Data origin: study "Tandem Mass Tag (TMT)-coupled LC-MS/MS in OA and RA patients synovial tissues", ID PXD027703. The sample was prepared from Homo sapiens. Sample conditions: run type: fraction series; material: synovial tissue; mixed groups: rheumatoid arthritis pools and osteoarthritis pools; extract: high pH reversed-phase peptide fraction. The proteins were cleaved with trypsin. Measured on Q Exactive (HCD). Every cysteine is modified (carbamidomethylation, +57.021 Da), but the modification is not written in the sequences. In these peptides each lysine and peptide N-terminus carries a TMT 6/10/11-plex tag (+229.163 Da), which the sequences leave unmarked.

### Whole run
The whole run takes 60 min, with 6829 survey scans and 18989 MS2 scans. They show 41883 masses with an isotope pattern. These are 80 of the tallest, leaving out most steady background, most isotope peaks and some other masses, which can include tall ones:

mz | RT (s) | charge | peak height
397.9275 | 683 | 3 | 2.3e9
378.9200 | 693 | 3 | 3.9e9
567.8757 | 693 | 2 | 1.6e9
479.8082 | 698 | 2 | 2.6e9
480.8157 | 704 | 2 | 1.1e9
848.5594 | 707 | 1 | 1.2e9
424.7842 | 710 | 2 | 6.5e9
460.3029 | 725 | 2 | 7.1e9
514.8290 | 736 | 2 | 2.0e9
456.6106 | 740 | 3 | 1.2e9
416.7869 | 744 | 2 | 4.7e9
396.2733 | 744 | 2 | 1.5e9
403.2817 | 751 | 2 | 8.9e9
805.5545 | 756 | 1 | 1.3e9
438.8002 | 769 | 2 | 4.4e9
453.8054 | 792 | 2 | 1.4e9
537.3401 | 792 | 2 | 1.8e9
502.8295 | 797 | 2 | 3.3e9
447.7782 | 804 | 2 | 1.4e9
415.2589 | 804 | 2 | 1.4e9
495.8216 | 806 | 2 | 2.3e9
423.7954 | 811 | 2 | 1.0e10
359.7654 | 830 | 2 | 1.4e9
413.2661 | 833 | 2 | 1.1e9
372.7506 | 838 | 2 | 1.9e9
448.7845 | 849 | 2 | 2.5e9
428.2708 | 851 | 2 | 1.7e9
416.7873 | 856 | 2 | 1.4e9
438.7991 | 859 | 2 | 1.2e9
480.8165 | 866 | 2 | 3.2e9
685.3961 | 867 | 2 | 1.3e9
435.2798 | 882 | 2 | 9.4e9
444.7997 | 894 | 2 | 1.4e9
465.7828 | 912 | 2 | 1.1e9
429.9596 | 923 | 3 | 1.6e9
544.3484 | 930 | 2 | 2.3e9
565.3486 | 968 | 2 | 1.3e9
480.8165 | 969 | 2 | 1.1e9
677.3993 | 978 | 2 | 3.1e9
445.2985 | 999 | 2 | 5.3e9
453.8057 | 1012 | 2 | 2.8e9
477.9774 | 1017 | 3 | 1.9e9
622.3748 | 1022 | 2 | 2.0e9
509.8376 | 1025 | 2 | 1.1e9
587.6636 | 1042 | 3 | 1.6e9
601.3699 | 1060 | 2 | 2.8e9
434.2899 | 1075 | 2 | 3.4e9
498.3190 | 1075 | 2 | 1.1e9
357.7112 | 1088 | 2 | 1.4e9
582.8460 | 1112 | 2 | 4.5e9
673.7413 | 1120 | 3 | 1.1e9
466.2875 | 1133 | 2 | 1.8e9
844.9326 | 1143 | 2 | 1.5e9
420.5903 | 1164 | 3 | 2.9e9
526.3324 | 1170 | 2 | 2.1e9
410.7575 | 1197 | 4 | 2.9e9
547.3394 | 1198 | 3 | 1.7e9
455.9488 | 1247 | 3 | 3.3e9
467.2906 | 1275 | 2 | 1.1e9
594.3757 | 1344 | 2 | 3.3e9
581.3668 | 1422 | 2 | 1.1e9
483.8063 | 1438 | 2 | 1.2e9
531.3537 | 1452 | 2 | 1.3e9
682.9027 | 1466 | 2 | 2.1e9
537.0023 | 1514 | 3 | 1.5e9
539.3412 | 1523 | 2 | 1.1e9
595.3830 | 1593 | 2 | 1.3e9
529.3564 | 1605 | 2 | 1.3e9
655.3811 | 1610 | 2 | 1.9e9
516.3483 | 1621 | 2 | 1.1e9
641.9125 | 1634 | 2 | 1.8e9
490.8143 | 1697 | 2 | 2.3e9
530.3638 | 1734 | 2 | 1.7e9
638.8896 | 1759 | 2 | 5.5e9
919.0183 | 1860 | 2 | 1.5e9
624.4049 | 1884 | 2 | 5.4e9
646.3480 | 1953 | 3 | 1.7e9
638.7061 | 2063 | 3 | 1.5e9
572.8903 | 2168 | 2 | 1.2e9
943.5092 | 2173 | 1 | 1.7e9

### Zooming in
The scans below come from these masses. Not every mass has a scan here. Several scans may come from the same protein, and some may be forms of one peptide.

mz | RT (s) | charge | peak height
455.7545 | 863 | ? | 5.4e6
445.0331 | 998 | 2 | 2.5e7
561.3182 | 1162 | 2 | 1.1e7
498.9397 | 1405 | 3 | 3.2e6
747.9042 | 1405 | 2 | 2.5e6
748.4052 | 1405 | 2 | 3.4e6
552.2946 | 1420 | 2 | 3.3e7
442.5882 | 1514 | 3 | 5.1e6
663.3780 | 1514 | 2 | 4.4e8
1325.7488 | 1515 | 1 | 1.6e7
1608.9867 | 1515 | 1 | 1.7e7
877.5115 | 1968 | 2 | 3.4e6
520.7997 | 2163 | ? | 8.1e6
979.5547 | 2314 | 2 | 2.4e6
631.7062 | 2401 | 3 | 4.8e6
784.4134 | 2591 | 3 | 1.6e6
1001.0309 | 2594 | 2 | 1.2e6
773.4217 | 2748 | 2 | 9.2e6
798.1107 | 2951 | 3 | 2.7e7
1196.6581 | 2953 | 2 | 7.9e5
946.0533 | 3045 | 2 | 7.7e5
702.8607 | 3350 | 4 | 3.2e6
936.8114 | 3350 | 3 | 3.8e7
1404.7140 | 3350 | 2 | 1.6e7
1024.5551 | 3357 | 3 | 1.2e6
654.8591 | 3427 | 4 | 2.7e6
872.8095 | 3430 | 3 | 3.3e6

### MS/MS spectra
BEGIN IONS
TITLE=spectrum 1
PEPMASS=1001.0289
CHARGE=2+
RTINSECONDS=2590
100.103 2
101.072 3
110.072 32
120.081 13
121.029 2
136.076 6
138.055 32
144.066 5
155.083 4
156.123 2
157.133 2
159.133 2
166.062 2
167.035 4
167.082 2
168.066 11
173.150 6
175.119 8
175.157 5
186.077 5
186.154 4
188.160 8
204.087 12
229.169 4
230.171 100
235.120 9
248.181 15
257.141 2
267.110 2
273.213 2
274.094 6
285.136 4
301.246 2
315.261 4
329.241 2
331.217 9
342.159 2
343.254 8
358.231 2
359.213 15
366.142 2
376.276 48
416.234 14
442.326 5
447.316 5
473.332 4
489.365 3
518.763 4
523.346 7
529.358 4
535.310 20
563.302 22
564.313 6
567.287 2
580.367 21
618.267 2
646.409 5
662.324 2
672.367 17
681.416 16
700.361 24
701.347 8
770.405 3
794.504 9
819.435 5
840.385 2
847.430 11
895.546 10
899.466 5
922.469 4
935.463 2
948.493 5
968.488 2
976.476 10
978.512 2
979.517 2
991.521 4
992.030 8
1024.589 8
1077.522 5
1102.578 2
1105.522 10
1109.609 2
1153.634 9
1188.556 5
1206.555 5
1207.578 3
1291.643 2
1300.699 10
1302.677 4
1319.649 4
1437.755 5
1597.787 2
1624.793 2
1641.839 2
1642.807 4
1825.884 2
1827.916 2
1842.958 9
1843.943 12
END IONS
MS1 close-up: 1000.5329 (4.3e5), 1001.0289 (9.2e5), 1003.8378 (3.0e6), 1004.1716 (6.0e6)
Plausible peptides:
1. EGFHFEETLTGFK isolated at M+1 (confident)
Protein: Phosphopentomutase (PGM2, Q96G03)
Marked peaks: 110.072 (imm H), 120.081 (imm F), 230.171 (tag ion), 257.141 (internal-FH-CO), 285.136 (internal-FH), 331.217 (a1), 342.159 (internal-GFH), 359.213 (b1), 376.276 (y1), 416.234 (b2), 523.346 (y2), 535.310 (a3), 563.302 (b3), 580.367 (y3), 672.367 (a4), 681.416 (y4), 700.361 (b4), 794.504 (y5), 819.435 (a5), 847.430 (b5), 895.546 (y6), 976.476 (b6), 991.521 (prec-H2O 2+), 992.030 (prec-NH3 2+), 1024.589 (y7), 1077.522 (a7), 1105.522 (b7), 1153.634 (y8), 1188.556 (b8-H2O), 1206.555 (b8), 1300.699 (y9), 1319.649 (b9), 1437.755 (y10), 1624.793 (b12), 1641.839 (y12)

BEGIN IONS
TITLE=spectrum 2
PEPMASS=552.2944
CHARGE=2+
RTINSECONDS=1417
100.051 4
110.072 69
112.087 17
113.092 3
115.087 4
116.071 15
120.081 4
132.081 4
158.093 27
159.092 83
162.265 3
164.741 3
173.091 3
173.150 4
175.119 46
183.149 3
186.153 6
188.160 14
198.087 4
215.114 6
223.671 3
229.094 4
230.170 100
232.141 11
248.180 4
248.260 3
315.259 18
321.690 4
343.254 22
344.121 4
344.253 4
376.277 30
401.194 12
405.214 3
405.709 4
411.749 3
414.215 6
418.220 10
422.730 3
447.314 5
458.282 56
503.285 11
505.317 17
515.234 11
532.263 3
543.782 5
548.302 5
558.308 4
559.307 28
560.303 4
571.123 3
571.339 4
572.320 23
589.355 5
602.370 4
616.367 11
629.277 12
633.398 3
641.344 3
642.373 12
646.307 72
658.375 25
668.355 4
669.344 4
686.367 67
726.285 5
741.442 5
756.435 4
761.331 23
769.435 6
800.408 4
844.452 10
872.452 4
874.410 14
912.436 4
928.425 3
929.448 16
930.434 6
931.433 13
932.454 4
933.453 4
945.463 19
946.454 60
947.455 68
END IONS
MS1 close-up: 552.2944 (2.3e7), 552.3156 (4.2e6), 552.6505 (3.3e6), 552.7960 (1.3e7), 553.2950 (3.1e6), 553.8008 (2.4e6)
Plausible peptides:
1. LDNNWGR (confident)
Protein: Galectin-3 (LGALS3, P17931)
Marked peaks: 112.087 (imm R-NH3), 113.092 (imm R-NH3 isotope), 158.093 (y1-NH3), 159.092 (imm W), 175.119 (y1), 215.114 (y2-NH3), 229.094 (internal-NN), 230.170 (tag ion), 232.141 (y2), 315.259 (a1), 343.254 (b1), 344.121 (internal-DNN), 401.194 (y3-NH3), 418.220 (y3), 458.282 (b2), 515.234 (y4-NH3), 532.263 (y4), 543.782 (prec-NH3 2+), 572.320 (b3), 629.277 (y5-NH3), 646.307 (y5), 658.375 (a4), 668.355 (b4-H2O), 669.344 (b4-NH3), 686.367 (b4), 761.331 (y6), 844.452 (a5), 872.452 (b5), 912.436 (b6-NH3)

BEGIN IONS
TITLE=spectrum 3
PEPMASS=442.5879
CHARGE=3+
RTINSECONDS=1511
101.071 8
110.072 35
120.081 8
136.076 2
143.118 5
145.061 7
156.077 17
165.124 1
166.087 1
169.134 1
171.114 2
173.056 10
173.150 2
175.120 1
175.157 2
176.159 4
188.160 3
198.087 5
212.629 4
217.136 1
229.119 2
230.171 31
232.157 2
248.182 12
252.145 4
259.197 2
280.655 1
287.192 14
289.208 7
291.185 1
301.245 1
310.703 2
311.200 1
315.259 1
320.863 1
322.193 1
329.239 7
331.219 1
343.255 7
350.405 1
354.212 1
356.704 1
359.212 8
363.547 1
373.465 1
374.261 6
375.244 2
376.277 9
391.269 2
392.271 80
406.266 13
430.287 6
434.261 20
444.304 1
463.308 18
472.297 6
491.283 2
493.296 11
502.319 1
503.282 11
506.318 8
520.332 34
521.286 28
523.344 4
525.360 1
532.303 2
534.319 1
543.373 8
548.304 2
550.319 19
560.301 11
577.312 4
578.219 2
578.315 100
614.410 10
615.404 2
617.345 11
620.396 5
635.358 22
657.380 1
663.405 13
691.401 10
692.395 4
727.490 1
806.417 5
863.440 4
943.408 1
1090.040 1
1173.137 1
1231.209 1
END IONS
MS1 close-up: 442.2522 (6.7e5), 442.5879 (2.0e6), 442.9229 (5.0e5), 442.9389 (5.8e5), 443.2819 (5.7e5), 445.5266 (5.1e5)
Plausible peptides:
1. IYGENGSK (fairly confident)
Protein: LIM domain only protein 7 (LMO7, Q8WWI1)
Marked peaks: 136.076 (imm Y), 230.171 (tag ion), 232.157 (y2 2+), 315.259 (a1), 343.255 (b1), 376.277 (y1), 463.308 (y2), 502.319 (y3-H2O), 506.318 (b2), 520.332 (y3), 617.345 (y4-NH3), 692.395 (b4), 806.417 (b5), 863.440 (b6)

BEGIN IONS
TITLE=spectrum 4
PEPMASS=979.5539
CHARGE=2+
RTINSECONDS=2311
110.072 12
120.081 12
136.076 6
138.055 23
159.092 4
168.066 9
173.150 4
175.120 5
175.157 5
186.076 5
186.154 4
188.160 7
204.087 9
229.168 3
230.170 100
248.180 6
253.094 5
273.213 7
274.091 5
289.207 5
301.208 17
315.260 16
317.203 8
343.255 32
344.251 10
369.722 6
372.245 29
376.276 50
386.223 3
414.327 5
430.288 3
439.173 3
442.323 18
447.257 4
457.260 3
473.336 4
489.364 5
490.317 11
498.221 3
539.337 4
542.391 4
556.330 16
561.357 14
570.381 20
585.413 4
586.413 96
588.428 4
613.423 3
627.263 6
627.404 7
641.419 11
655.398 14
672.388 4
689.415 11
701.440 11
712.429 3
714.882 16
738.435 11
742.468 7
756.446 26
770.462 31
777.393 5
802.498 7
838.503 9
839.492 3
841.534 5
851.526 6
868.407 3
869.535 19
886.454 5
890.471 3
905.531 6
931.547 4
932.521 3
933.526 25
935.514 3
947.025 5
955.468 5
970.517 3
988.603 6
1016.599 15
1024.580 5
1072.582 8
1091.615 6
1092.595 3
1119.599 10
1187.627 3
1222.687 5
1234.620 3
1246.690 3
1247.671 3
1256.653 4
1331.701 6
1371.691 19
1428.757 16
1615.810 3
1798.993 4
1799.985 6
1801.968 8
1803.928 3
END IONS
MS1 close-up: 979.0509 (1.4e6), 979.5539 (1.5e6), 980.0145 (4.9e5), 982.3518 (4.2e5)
Plausible peptides:
1. LVQAEYWHDPIK isolated at M+1 (confident)
Protein: Palmitoyl-protein thioesterase 1 (PPT1, P50897)
Marked peaks: 110.072 (imm H), 136.076 (imm Y), 159.092 (imm W), 230.170 (tag ion), 315.260 (a1), 343.255 (b1), 376.276 (y1), 414.327 (a2), 439.173 (internal-WHD), 442.323 (b2), 489.364 (y2), 542.391 (a3), 570.381 (b3), 586.413 (y3), 613.423 (a4), 641.419 (b4), 701.440 (y4), 742.468 (a5), 770.462 (b5), 838.503 (y5), 905.531 (a6), 933.526 (b6), 1024.580 (y6), 1091.615 (a7), 1119.599 (b7), 1256.653 (b8), 1371.691 (b9)

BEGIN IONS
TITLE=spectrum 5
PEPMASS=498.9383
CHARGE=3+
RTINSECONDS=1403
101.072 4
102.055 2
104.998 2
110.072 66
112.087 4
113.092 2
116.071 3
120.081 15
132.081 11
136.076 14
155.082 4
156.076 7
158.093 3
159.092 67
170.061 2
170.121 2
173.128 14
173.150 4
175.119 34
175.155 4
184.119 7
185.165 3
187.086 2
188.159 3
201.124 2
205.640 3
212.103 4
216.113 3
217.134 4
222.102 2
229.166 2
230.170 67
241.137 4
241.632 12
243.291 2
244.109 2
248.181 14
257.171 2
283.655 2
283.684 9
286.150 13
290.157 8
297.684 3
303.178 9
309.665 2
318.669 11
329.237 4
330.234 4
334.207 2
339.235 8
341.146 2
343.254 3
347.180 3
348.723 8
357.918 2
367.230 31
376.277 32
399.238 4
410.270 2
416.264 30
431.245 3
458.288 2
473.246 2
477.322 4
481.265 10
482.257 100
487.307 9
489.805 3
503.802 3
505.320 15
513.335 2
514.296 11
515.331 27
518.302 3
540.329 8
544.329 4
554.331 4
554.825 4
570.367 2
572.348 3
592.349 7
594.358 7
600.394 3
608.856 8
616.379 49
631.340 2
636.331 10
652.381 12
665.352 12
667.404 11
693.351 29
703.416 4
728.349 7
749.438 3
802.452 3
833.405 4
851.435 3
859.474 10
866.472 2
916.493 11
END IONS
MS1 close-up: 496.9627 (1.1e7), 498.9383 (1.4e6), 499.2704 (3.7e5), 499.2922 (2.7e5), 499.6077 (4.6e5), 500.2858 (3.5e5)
Plausible peptides:
1. HDPGGWTVIQR (confident)
Protein: Angiopoietin-related protein 2 (ANGPTL2, Q9UKU9)
Marked peaks: 101.072 (imm Q), 110.072 (imm H), 112.087 (imm R-NH3), 155.082 (internal-PG), 158.093 (y1-NH3), 159.092 (imm W), 173.128 (internal-TV-CO), 175.119 (y1), 184.119 (b1 2+), 201.124 (internal-TV), 212.103 (internal-PGG), 216.113 (internal-GW-CO), 230.170 (tag ion), 241.632 (b2 2+), 244.109 (internal-GW), 286.150 (y2-NH3), 290.157 (b3 2+), 303.178 (y2), 309.665 (b4-H2O 2+), 318.669 (b4 2+), 339.235 (a1), 347.180 (b5 2+), 367.230 (b1), 399.238 (y3-NH3), 416.264 (y3), 482.257 (b2), 515.331 (y4), 616.379 (y5), 636.331 (b4), 693.351 (b5), 802.452 (y6), 859.474 (y7), 916.493 (y8)

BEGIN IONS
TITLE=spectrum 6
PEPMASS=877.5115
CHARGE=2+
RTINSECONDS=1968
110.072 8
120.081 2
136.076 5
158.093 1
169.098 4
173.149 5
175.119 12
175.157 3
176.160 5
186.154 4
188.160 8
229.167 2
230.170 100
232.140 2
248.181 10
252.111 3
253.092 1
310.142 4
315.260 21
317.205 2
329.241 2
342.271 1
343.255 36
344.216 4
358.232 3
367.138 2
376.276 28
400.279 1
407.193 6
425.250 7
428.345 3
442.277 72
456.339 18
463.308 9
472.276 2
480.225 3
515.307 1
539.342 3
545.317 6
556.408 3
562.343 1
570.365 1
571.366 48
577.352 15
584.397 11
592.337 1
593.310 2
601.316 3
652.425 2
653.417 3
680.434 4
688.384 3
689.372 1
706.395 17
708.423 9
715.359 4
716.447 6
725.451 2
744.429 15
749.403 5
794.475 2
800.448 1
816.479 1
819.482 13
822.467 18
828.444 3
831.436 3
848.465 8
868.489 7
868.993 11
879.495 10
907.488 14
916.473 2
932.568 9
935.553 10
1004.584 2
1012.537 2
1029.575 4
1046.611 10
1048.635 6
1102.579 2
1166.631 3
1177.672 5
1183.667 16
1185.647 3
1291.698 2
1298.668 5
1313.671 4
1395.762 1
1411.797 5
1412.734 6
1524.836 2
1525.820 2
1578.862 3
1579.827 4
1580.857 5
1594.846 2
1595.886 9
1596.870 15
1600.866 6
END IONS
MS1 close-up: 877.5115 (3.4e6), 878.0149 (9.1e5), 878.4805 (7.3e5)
Plausible peptides:
1. ILDHNLLENSK (confident)
Protein: Lumican (LUM, P51884)
Marked peaks: 110.072 (imm H), 230.170 (tag ion), 252.111 (internal-HN), 253.092 (internal-DH), 315.260 (a1), 343.255 (b1), 367.138 (internal-DHN), 376.276 (y1), 428.345 (a2), 456.339 (b2), 463.308 (y2), 571.366 (b3), 577.352 (y3), 592.337 (y8 2+), 680.434 (a4), 688.384 (y4-H2O), 689.372 (y4-NH3), 706.395 (y4), 708.423 (b4), 794.475 (a5), 819.482 (y5), 822.467 (b5), 868.993 (prec-NH3 2+), 932.568 (y6), 935.553 (b6), 1029.575 (y7-NH3), 1046.611 (y7), 1048.635 (b7), 1166.631 (y8-NH3), 1177.672 (b8), 1183.667 (y8)

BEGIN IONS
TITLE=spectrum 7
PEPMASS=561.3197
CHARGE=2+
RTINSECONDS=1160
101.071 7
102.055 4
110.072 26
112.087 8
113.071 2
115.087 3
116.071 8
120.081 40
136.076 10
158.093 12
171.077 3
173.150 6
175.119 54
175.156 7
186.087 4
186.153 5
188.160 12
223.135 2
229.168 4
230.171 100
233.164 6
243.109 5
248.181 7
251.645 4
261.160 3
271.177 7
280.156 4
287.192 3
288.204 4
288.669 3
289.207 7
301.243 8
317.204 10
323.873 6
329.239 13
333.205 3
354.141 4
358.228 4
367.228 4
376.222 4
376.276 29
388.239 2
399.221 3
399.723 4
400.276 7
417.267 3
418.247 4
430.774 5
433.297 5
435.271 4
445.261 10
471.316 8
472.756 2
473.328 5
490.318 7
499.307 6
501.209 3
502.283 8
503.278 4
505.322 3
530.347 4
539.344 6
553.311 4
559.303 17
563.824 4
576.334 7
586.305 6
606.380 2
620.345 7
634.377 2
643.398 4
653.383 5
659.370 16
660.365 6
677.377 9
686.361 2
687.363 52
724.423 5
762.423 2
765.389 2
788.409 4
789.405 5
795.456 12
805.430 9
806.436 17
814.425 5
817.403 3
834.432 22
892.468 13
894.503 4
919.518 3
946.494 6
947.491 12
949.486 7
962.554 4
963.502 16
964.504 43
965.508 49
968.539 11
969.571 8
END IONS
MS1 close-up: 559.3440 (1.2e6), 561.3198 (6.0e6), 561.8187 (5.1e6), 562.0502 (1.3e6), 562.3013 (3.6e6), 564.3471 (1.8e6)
Plausible peptides:
1. SQGGQFLR (confident)
Protein: Palmitoyl-protein thioesterase 1 (PPT1, P50897)
Marked peaks: 101.071 (imm Q), 112.087 (imm R-NH3), 120.081 (imm F), 158.093 (y1-NH3), 175.119 (y1), 230.171 (tag ion), 243.109 (internal-QGG), 271.177 (y2-NH3), 288.204 (y2), 289.207 (a1), 317.204 (b1), 417.267 (a2), 418.247 (y3-NH3), 435.271 (y3), 445.261 (b2), 502.283 (b3), 559.303 (b4), 659.370 (a5), 677.377 (y6), 687.363 (b5), 788.409 (y7-NH3), 805.430 (y7), 806.436 (a6), 817.403 (b6-NH3), 834.432 (b6)

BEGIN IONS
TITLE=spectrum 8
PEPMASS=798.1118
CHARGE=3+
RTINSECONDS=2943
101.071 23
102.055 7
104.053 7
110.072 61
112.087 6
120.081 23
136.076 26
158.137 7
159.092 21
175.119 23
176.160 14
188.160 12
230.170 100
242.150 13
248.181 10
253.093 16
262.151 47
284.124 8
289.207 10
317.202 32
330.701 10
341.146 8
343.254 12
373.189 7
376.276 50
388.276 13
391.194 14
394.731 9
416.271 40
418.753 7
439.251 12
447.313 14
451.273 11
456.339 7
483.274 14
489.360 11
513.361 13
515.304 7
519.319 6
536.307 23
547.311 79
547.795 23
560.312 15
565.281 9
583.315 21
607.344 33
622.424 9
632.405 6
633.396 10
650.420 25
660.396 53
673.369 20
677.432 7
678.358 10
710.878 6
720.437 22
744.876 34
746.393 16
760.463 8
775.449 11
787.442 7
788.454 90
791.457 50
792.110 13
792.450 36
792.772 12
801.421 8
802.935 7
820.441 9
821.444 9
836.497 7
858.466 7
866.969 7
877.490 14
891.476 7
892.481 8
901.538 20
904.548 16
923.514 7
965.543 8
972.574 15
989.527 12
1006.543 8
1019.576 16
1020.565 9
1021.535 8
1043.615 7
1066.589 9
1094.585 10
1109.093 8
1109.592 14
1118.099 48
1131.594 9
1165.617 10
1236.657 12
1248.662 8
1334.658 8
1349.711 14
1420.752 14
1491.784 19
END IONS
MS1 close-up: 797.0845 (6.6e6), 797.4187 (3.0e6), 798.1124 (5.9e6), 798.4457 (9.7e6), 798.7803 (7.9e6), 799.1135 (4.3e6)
Plausible peptides:
1. SVMLQIAATELEKEESR (confident)
Protein: Troponin I, fast skeletal muscle (TNNI2, P48788)
Marked peaks: 101.071 (imm Q), 102.055 (imm E), 104.053 (imm M), 112.087 (imm R-NH3), 175.119 (y1), 230.170 (tag ion), 262.151 (y2), 289.207 (a1), 317.202 (b1), 373.189 (internal-MLQ), 388.276 (a2), 391.194 (y3), 416.271 (b2), 439.251 (y5 2+), 519.319 (a3), 547.311 (b3), 560.312 (y7 2+), 632.405 (a4), 660.396 (b4), 710.878 (y10 2+), 746.393 (y11 2+), 760.463 (a5), 788.454 (b5), 792.110 (prec-H2O 3+), 802.935 (y12 2+), 866.969 (y13 2+), 877.490 (y5), 901.538 (b6), 923.514 (y14 2+), 972.574 (b7), 1006.543 (y6), 1043.615 (b8), 1248.662 (y8), 1349.711 (y9), 1420.752 (y10), 1491.784 (y11)

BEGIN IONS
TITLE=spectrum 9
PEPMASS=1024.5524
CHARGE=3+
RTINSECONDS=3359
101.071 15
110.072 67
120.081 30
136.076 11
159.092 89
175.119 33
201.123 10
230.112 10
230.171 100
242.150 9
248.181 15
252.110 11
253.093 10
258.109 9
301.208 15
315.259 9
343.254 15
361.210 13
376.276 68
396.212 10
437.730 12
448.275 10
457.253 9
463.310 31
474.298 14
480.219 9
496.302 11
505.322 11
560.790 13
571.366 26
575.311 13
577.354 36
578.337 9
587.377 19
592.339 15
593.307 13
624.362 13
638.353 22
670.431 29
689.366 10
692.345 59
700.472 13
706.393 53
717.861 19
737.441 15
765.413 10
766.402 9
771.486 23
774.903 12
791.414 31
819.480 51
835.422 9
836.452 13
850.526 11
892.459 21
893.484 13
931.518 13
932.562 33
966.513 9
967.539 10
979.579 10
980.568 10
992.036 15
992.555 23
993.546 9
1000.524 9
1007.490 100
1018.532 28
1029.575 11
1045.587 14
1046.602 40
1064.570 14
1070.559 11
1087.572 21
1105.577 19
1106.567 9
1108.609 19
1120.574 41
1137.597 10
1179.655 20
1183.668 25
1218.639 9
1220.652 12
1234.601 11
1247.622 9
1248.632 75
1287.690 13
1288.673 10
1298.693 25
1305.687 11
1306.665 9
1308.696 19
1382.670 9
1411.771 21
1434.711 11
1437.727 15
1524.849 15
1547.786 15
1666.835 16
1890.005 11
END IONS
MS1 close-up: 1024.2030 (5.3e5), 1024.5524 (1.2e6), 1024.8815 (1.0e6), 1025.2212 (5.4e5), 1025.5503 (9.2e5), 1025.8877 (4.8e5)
Against scan 6, the neutral mass is about 1317.63 Da heavier. The peaks in common include scan 6's y2, y3, y4, y5, y6, y7, y8 and y8 2+.
Plausible peptides:
1. AFEN(deam)VTDLQWLILDHNLLENSK (confident)
Protein: Lumican (LUM, P51884)
Marked peaks: 101.071 (imm Q), 110.072 (imm H), 120.081 (imm F), 159.092 (imm W), 201.123 (internal-VT), 230.171 (tag ion), 242.150 (internal-LQ), 252.110 (internal-HN), 253.093 (internal-DH), 301.208 (b1), 376.276 (y1), 448.275 (b2), 463.310 (y2), 480.219 (internal-LDHN), 577.354 (y3), 592.339 (y8 2+), 689.366 (y4-NH3), 692.345 (b4), 706.393 (y4), 791.414 (b5), 819.480 (y5), 892.459 (b6), 932.562 (y6), 967.539 (y14-H2O 2+), 1007.490 (b7), 1029.575 (y7-NH3), 1046.602 (y7), 1070.559 (b16 2+), 1120.574 (b8), 1183.668 (y8), 1248.632 (b9), 1298.693 (y9), 1411.771 (y10), 1434.711 (b10), 1524.849 (y11), 1547.786 (b11)

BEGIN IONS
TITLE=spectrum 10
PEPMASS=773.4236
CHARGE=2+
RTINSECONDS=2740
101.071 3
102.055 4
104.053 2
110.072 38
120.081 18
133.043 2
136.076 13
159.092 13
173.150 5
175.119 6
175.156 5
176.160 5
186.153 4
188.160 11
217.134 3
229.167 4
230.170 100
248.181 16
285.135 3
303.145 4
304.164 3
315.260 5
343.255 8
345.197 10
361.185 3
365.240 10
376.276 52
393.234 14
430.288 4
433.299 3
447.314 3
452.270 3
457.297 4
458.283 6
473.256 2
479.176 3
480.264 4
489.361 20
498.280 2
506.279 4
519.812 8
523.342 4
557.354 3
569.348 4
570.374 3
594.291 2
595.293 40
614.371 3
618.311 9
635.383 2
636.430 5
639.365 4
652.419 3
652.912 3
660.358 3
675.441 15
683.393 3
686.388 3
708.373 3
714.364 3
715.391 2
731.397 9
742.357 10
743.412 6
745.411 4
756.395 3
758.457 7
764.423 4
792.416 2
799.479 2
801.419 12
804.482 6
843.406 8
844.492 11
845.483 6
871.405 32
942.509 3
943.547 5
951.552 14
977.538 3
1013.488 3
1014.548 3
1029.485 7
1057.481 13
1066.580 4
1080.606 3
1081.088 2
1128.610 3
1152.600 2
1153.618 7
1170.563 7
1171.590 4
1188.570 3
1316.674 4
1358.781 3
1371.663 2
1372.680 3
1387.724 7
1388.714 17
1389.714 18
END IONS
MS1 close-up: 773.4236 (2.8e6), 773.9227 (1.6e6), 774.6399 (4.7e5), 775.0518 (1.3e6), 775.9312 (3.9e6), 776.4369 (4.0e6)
Plausible peptides:
1. YSDFEWLK (confident)
Protein: Sorting nexin-12 (SNX12, Q9UMY4)
Marked peaks: 102.055 (imm E), 120.081 (imm F), 136.076 (imm Y), 159.092 (imm W), 230.170 (tag ion), 365.240 (a1), 376.276 (y1), 393.234 (b1), 452.270 (a2), 479.176 (internal-SDFE), 480.264 (b2), 489.361 (y2), 595.293 (b3), 675.441 (y3), 714.364 (a4), 742.357 (b4), 764.423 (prec-H2O 2+), 804.482 (y4), 843.406 (a5), 871.405 (b5), 951.552 (y5), 1029.485 (a6), 1057.481 (b6), 1066.580 (y6), 1153.618 (y7), 1170.563 (b7)

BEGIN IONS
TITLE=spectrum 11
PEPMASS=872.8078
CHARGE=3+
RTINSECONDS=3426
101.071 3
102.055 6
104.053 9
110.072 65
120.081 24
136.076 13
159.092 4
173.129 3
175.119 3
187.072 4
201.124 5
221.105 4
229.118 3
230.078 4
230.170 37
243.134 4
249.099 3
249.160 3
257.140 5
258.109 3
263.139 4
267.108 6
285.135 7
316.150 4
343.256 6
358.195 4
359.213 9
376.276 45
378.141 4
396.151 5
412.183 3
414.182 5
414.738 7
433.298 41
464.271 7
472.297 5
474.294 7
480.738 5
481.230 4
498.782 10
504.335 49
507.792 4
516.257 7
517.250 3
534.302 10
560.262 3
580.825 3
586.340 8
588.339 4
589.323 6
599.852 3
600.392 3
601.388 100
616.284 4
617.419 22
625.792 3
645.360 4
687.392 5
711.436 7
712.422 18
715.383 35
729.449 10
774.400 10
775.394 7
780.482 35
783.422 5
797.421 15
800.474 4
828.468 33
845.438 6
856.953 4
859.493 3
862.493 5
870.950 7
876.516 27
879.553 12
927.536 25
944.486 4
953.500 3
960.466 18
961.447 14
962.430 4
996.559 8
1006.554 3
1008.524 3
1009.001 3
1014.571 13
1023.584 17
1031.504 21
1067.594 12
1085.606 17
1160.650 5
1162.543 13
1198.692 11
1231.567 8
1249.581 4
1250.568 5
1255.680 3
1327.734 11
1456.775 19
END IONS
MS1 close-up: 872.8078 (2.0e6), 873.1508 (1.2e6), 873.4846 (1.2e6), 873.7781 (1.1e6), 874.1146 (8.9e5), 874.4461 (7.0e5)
Plausible peptides:
1. ELNELVSAIEEHFFQPQK (confident)
Protein: Phosphopentomutase (PGM2, Q96G03)
Marked peaks: 101.071 (imm Q), 102.055 (imm E), 110.072 (imm H), 120.081 (imm F), 230.170 (tag ion), 243.134 (internal-EL), 249.099 (internal-EH-H2O), 257.140 (internal-HF-CO), 267.108 (internal-EH), 285.135 (internal-HF), 359.213 (b1), 376.276 (y1), 378.141 (internal-EEH-H2O), 396.151 (internal-EEH), 472.297 (b2), 504.335 (y2), 560.262 (internal-HFFQ), 580.825 (y7 2+), 586.340 (b3), 601.388 (y3), 687.392 (a4), 711.436 (y4-H2O), 712.422 (y4-NH3), 715.383 (b4), 729.449 (y4), 797.421 (b12 2+), 800.474 (a5), 828.468 (b5), 845.438 (y12 2+), 859.493 (y5-NH3), 870.950 (b13 2+), 876.516 (y5), 927.536 (b6), 944.486 (b14 2+), 996.559 (b7-H2O), 1006.554 (y6-NH3), 1008.524 (b15 2+), 1014.571 (b7), 1023.584 (y6), 1067.594 (b8-H2O), 1085.606 (b8), 1160.650 (y7), 1198.692 (b9), 1327.734 (b10), 1456.775 (b11)

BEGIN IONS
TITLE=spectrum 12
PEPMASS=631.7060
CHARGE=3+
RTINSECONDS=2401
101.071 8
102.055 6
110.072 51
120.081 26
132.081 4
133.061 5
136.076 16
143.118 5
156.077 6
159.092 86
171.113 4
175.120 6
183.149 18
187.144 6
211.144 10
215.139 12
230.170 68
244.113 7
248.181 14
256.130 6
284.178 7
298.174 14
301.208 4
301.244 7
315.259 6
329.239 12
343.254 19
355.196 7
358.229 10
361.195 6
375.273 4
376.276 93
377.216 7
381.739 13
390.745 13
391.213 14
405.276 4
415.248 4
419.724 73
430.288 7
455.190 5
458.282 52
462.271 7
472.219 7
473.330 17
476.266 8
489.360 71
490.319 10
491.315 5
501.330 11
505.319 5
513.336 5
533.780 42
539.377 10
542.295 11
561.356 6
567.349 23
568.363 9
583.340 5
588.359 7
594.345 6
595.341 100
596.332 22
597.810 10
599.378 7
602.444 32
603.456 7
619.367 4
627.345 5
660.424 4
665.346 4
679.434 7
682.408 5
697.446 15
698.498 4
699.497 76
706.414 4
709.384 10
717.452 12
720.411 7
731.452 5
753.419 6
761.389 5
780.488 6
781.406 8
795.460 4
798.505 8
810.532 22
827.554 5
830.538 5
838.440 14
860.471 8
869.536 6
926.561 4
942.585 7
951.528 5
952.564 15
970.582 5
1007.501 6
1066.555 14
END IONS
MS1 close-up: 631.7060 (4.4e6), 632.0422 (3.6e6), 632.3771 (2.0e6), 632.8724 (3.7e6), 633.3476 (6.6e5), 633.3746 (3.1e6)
Plausible peptides:
1. VEHWGLDQPLLK (confident)
Protein: HLA class II histocompatibility antigen, DP alpha 1 chain (HLA-DPA1, P20036)
Marked peaks: 101.071 (imm Q), 102.055 (imm E), 110.072 (imm H), 143.118 (internal-GL-CO), 159.092 (imm W), 171.113 (internal-GL), 183.149 (internal-PL-CO), 211.144 (internal-PL), 230.170 (tag ion), 298.174 (b3 2+), 301.244 (a1), 329.239 (b1), 376.276 (y1), 391.213 (b4 2+), 419.724 (b5 2+), 430.288 (a2), 458.282 (b2), 472.219 (internal-WGLD), 476.266 (b6 2+), 489.360 (y2), 533.780 (b7 2+), 567.349 (a3), 595.341 (b3), 597.810 (b8 2+), 602.444 (y3), 699.497 (y4), 810.532 (y5-NH3), 827.554 (y5), 838.440 (b5), 942.585 (y6), 951.528 (b6), 1066.555 (b7)

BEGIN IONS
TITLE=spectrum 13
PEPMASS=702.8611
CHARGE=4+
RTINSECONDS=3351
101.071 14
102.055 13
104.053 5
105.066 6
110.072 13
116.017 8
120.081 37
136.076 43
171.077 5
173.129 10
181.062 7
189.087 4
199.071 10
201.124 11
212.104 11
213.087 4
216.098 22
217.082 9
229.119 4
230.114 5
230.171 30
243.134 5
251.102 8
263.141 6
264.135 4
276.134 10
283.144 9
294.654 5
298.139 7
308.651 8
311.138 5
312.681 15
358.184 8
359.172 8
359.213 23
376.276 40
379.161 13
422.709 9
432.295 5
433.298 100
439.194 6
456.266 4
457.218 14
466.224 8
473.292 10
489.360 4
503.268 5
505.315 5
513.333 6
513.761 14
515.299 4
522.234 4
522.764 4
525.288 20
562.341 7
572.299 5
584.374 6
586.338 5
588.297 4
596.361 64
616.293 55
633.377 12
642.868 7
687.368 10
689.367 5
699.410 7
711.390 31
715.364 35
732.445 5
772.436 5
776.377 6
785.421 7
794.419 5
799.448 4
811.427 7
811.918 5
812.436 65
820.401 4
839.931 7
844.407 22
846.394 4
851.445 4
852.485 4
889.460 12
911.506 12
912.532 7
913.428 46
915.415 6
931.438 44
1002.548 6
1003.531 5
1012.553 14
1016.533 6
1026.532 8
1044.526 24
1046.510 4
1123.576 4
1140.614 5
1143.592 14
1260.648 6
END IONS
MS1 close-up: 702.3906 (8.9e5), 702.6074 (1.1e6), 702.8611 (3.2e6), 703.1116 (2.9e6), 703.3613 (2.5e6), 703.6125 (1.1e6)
Plausible peptides:
1. EPCVESLVSQYFQTVTDYGK (confident)
Protein: Apolipoprotein A-II (APOA2, P02652)
Marked peaks: 101.071 (imm Q), 102.055 (imm E), 120.081 (imm F), 136.076 (imm Y), 173.129 (internal-SL-CO), 189.087 (internal-ES-CO), 199.071 (internal-ES-H2O), 201.124 (internal-SL), 212.104 (internal-QT-H2O), 216.098 (internal-SQ), 217.082 (internal-ES), 229.119 (internal-VE), 230.114 (internal-QT), 230.171 (tag ion), 276.134 (internal-FQ), 283.144 (internal-YF-CO), 311.138 (internal-YF), 359.213 (b1), 376.276 (y1), 379.161 (internal-SQY), 433.298 (y2), 456.266 (b2), 588.297 (a3), 596.361 (y3), 616.293 (b3), 687.368 (a4), 711.390 (y4), 715.364 (b4), 794.419 (y5-H2O), 812.436 (y5), 844.407 (b5), 911.506 (y6), 913.428 (b6-H2O), 931.438 (b6), 1012.553 (y7), 1016.533 (a7), 1044.526 (b7), 1123.576 (y8-NH3), 1140.614 (y8), 1143.592 (b8)

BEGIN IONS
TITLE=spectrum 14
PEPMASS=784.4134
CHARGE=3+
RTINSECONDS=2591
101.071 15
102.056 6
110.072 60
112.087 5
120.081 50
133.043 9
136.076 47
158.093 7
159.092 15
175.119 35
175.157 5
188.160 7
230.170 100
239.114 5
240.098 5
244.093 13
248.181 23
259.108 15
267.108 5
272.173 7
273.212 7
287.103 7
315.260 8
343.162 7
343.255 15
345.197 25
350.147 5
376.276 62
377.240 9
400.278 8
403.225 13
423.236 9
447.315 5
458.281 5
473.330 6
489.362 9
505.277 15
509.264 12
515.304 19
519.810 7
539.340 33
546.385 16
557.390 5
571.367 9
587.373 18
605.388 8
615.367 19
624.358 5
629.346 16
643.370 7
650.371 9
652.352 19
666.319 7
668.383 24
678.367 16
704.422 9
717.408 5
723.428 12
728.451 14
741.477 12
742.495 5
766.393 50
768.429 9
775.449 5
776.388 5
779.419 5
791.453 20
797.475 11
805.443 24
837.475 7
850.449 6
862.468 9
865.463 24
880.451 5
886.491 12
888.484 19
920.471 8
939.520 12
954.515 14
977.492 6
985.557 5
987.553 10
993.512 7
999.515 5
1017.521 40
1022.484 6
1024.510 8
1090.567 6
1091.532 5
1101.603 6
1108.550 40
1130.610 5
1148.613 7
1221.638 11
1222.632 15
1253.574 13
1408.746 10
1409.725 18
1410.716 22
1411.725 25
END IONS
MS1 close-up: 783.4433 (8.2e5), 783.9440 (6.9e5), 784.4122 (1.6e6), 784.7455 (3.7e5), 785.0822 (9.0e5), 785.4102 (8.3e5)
Plausible peptides:
1. STSFNVQDLLPDHEYK (confident)
Protein: Myosin light chain kinase, smooth muscle (MYLK, Q15746)
Marked peaks: 101.071 (imm Q), 102.056 (imm E), 110.072 (imm H), 120.081 (imm F), 136.076 (imm Y), 230.170 (tag ion), 343.162 (internal-VQD), 350.147 (internal-PDH), 376.276 (y1), 403.225 (y4 2+), 509.264 (y6 2+), 539.340 (y2), 624.358 (a4), 650.371 (y3-H2O), 652.352 (b4), 668.383 (y3), 766.393 (b5), 805.443 (y4), 850.449 (y12 2+), 865.463 (b6), 920.471 (y5), 999.515 (y6-H2O), 1017.521 (y6), 1091.532 (b8-NH3), 1108.550 (b8), 1130.610 (y7), 1221.638 (b9), 1222.632 (b9 isotope)

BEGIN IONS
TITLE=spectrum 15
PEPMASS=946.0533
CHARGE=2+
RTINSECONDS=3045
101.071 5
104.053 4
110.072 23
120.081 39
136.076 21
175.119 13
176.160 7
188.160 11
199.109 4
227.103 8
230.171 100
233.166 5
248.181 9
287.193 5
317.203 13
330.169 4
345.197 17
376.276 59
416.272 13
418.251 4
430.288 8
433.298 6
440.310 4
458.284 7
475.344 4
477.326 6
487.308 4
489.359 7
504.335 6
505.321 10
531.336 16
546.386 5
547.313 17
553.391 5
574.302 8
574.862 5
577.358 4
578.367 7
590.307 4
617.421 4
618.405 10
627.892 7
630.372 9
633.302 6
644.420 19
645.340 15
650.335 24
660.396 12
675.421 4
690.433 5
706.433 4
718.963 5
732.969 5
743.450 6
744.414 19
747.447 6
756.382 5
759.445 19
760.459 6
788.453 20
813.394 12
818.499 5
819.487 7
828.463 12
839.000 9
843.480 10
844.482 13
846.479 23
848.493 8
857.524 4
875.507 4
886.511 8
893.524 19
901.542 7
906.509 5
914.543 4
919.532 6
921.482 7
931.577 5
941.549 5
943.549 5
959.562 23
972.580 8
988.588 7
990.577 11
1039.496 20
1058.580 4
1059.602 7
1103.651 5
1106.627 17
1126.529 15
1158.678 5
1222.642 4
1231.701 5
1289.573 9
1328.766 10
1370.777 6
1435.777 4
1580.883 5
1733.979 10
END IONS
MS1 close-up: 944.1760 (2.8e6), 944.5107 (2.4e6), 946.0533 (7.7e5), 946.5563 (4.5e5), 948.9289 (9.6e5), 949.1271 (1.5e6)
Against scan 8, the neutral mass is about 501.22 Da lighter. The peaks in common include scan 8's b1, b2, b3, b4, b5, b6 and b7. Shifted by that mass: that scan's y5 to 376.276 (y1 here), y6 to 505.321 (y2 here), y8 to 747.447 (y4 here), y9 to 848.493 (y5 here), y10 to 919.532 (y6 here).
Plausible peptides:
1. SVMLQIAATELEK (confident)
Protein: Troponin I, fast skeletal muscle (TNNI2, P48788)
Marked peaks: 101.071 (imm Q), 104.053 (imm M), 230.171 (tag ion), 317.203 (b1), 376.276 (y1), 416.272 (b2), 487.308 (y2-H2O), 505.321 (y2), 547.313 (b3), 618.405 (y3), 660.396 (b4), 747.447 (y4), 760.459 (a5), 788.453 (b5), 848.493 (y5), 901.542 (b6), 919.532 (y6), 972.580 (b7), 990.577 (y7), 1103.651 (y8), 1231.701 (y9)

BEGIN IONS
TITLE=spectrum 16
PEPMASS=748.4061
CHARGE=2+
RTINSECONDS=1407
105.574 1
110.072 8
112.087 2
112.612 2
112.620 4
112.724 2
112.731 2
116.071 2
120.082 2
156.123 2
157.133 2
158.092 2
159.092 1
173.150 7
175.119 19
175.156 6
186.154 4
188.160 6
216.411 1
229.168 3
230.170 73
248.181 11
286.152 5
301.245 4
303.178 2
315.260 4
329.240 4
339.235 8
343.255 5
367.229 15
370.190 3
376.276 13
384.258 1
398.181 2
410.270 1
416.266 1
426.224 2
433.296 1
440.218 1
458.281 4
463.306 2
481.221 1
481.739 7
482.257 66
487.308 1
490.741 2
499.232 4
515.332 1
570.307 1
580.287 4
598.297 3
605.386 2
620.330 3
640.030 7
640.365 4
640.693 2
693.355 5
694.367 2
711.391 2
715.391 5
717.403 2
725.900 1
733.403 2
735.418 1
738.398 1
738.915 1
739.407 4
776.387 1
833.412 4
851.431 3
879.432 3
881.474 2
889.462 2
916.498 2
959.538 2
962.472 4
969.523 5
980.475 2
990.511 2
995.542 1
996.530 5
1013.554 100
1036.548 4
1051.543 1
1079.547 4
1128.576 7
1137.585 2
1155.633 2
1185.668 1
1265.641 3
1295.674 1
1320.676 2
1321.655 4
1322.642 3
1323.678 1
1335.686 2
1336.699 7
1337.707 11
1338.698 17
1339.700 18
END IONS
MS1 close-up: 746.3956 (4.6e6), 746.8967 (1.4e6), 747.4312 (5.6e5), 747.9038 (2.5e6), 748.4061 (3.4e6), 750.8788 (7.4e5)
Plausible peptides:
1. HDPGGWTVIQR isolated at M+1 (confident)
Protein: Angiopoietin-related protein 2 (ANGPTL2, Q9UKU9)
Marked peaks: 110.072 (imm H), 112.087 (imm R-NH3), 158.092 (y1-NH3), 159.092 (imm W), 175.119 (y1), 230.170 (tag ion), 286.152 (y2-NH3), 303.178 (y2), 339.235 (a1), 367.229 (b1), 398.181 (internal-PGGW), 416.266 (y3), 440.218 (b6 2+), 481.739 (b7-H2O 2+), 482.257 (b2), 490.741 (b7 2+), 499.232 (internal-PGGWT), 515.332 (y4), 598.297 (internal-PGGWTV), 693.355 (b5), 851.431 (a6), 879.432 (b6), 916.498 (y8), 962.472 (b7-H2O), 980.475 (b7), 995.542 (y9-H2O), 996.530 (y9-NH3), 1013.554 (y9), 1079.547 (b8), 1128.576 (y10), 1320.676 (b10)

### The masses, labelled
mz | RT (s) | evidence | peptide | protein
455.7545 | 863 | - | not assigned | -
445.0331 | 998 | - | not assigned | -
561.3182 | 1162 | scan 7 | SQGGQFLR | PPT1
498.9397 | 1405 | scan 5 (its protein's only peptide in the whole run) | HDPGGWTVIQR | ANGPTL2 (rests on one peptide)
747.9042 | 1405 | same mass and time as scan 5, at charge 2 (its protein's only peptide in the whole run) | HDPGGWTVIQR | ANGPTL2 (rests on one peptide)
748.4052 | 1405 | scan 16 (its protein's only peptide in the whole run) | HDPGGWTVIQR isolated at M+1 | ANGPTL2 (rests on one peptide)
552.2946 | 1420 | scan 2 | LDNNWGR | LGALS3
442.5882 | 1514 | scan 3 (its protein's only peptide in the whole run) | IYGENGSK | LMO7 (rests on one peptide)
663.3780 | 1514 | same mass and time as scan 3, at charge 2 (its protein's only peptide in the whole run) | IYGENGSK | LMO7 (rests on one peptide)
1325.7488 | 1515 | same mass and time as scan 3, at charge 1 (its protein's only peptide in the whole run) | IYGENGSK | LMO7 (rests on one peptide)
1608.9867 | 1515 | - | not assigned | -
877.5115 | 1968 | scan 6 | ILDHNLLENSK | LUM
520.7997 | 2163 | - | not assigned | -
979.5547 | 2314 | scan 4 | LVQAEYWHDPIK isolated at M+1 | PPT1
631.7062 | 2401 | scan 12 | VEHWGLDQPLLK | HLA-DPA1
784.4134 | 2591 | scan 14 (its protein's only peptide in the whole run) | STSFNVQDLLPDHEYK | MYLK (rests on one peptide)
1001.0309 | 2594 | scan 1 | EGFHFEETLTGFK isolated at M+1 | PGM2
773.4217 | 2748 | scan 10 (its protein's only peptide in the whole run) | YSDFEWLK | SNX12 (rests on one peptide)
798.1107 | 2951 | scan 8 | SVMLQIAATELEKEESR | TNNI2
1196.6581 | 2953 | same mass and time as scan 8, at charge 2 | SVMLQIAATELEKEESR | TNNI2
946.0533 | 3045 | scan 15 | SVMLQIAATELEK | TNNI2
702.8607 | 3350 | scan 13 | EPCVESLVSQYFQTVTDYGK | APOA2
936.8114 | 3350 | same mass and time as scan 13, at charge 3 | EPCVESLVSQYFQTVTDYGK | APOA2
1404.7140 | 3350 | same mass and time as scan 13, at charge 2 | EPCVESLVSQYFQTVTDYGK | APOA2
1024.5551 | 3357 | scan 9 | AFEN(deam)VTDLQWLILDHNLLENSK | LUM
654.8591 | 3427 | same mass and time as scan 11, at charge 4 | ELNELVSAIEEHFFQPQK | PGM2
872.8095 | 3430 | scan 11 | ELNELVSAIEEHFFQPQK | PGM2

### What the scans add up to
- Scans 1 and 11: 2 peptides of Phosphopentomutase (PGM2, Q96G03). These scans cover residues 391-403 and 587-604 of its 612 residues.
- Scans 4 and 7: 2 peptides of Palmitoyl-protein thioesterase 1 (PPT1, P50897). These scans cover residues 115-122 and 180-191 of its 306 residues.
- Scans 6 and 9: 2 peptides of Lumican (LUM, P51884). These scans cover residues 85-106 of its 338 residues.
- Scans 8 and 15: 2 peptides of Troponin I, fast skeletal muscle (TNNI2, P48788). These scans cover residues 20-36 of its 182 residues.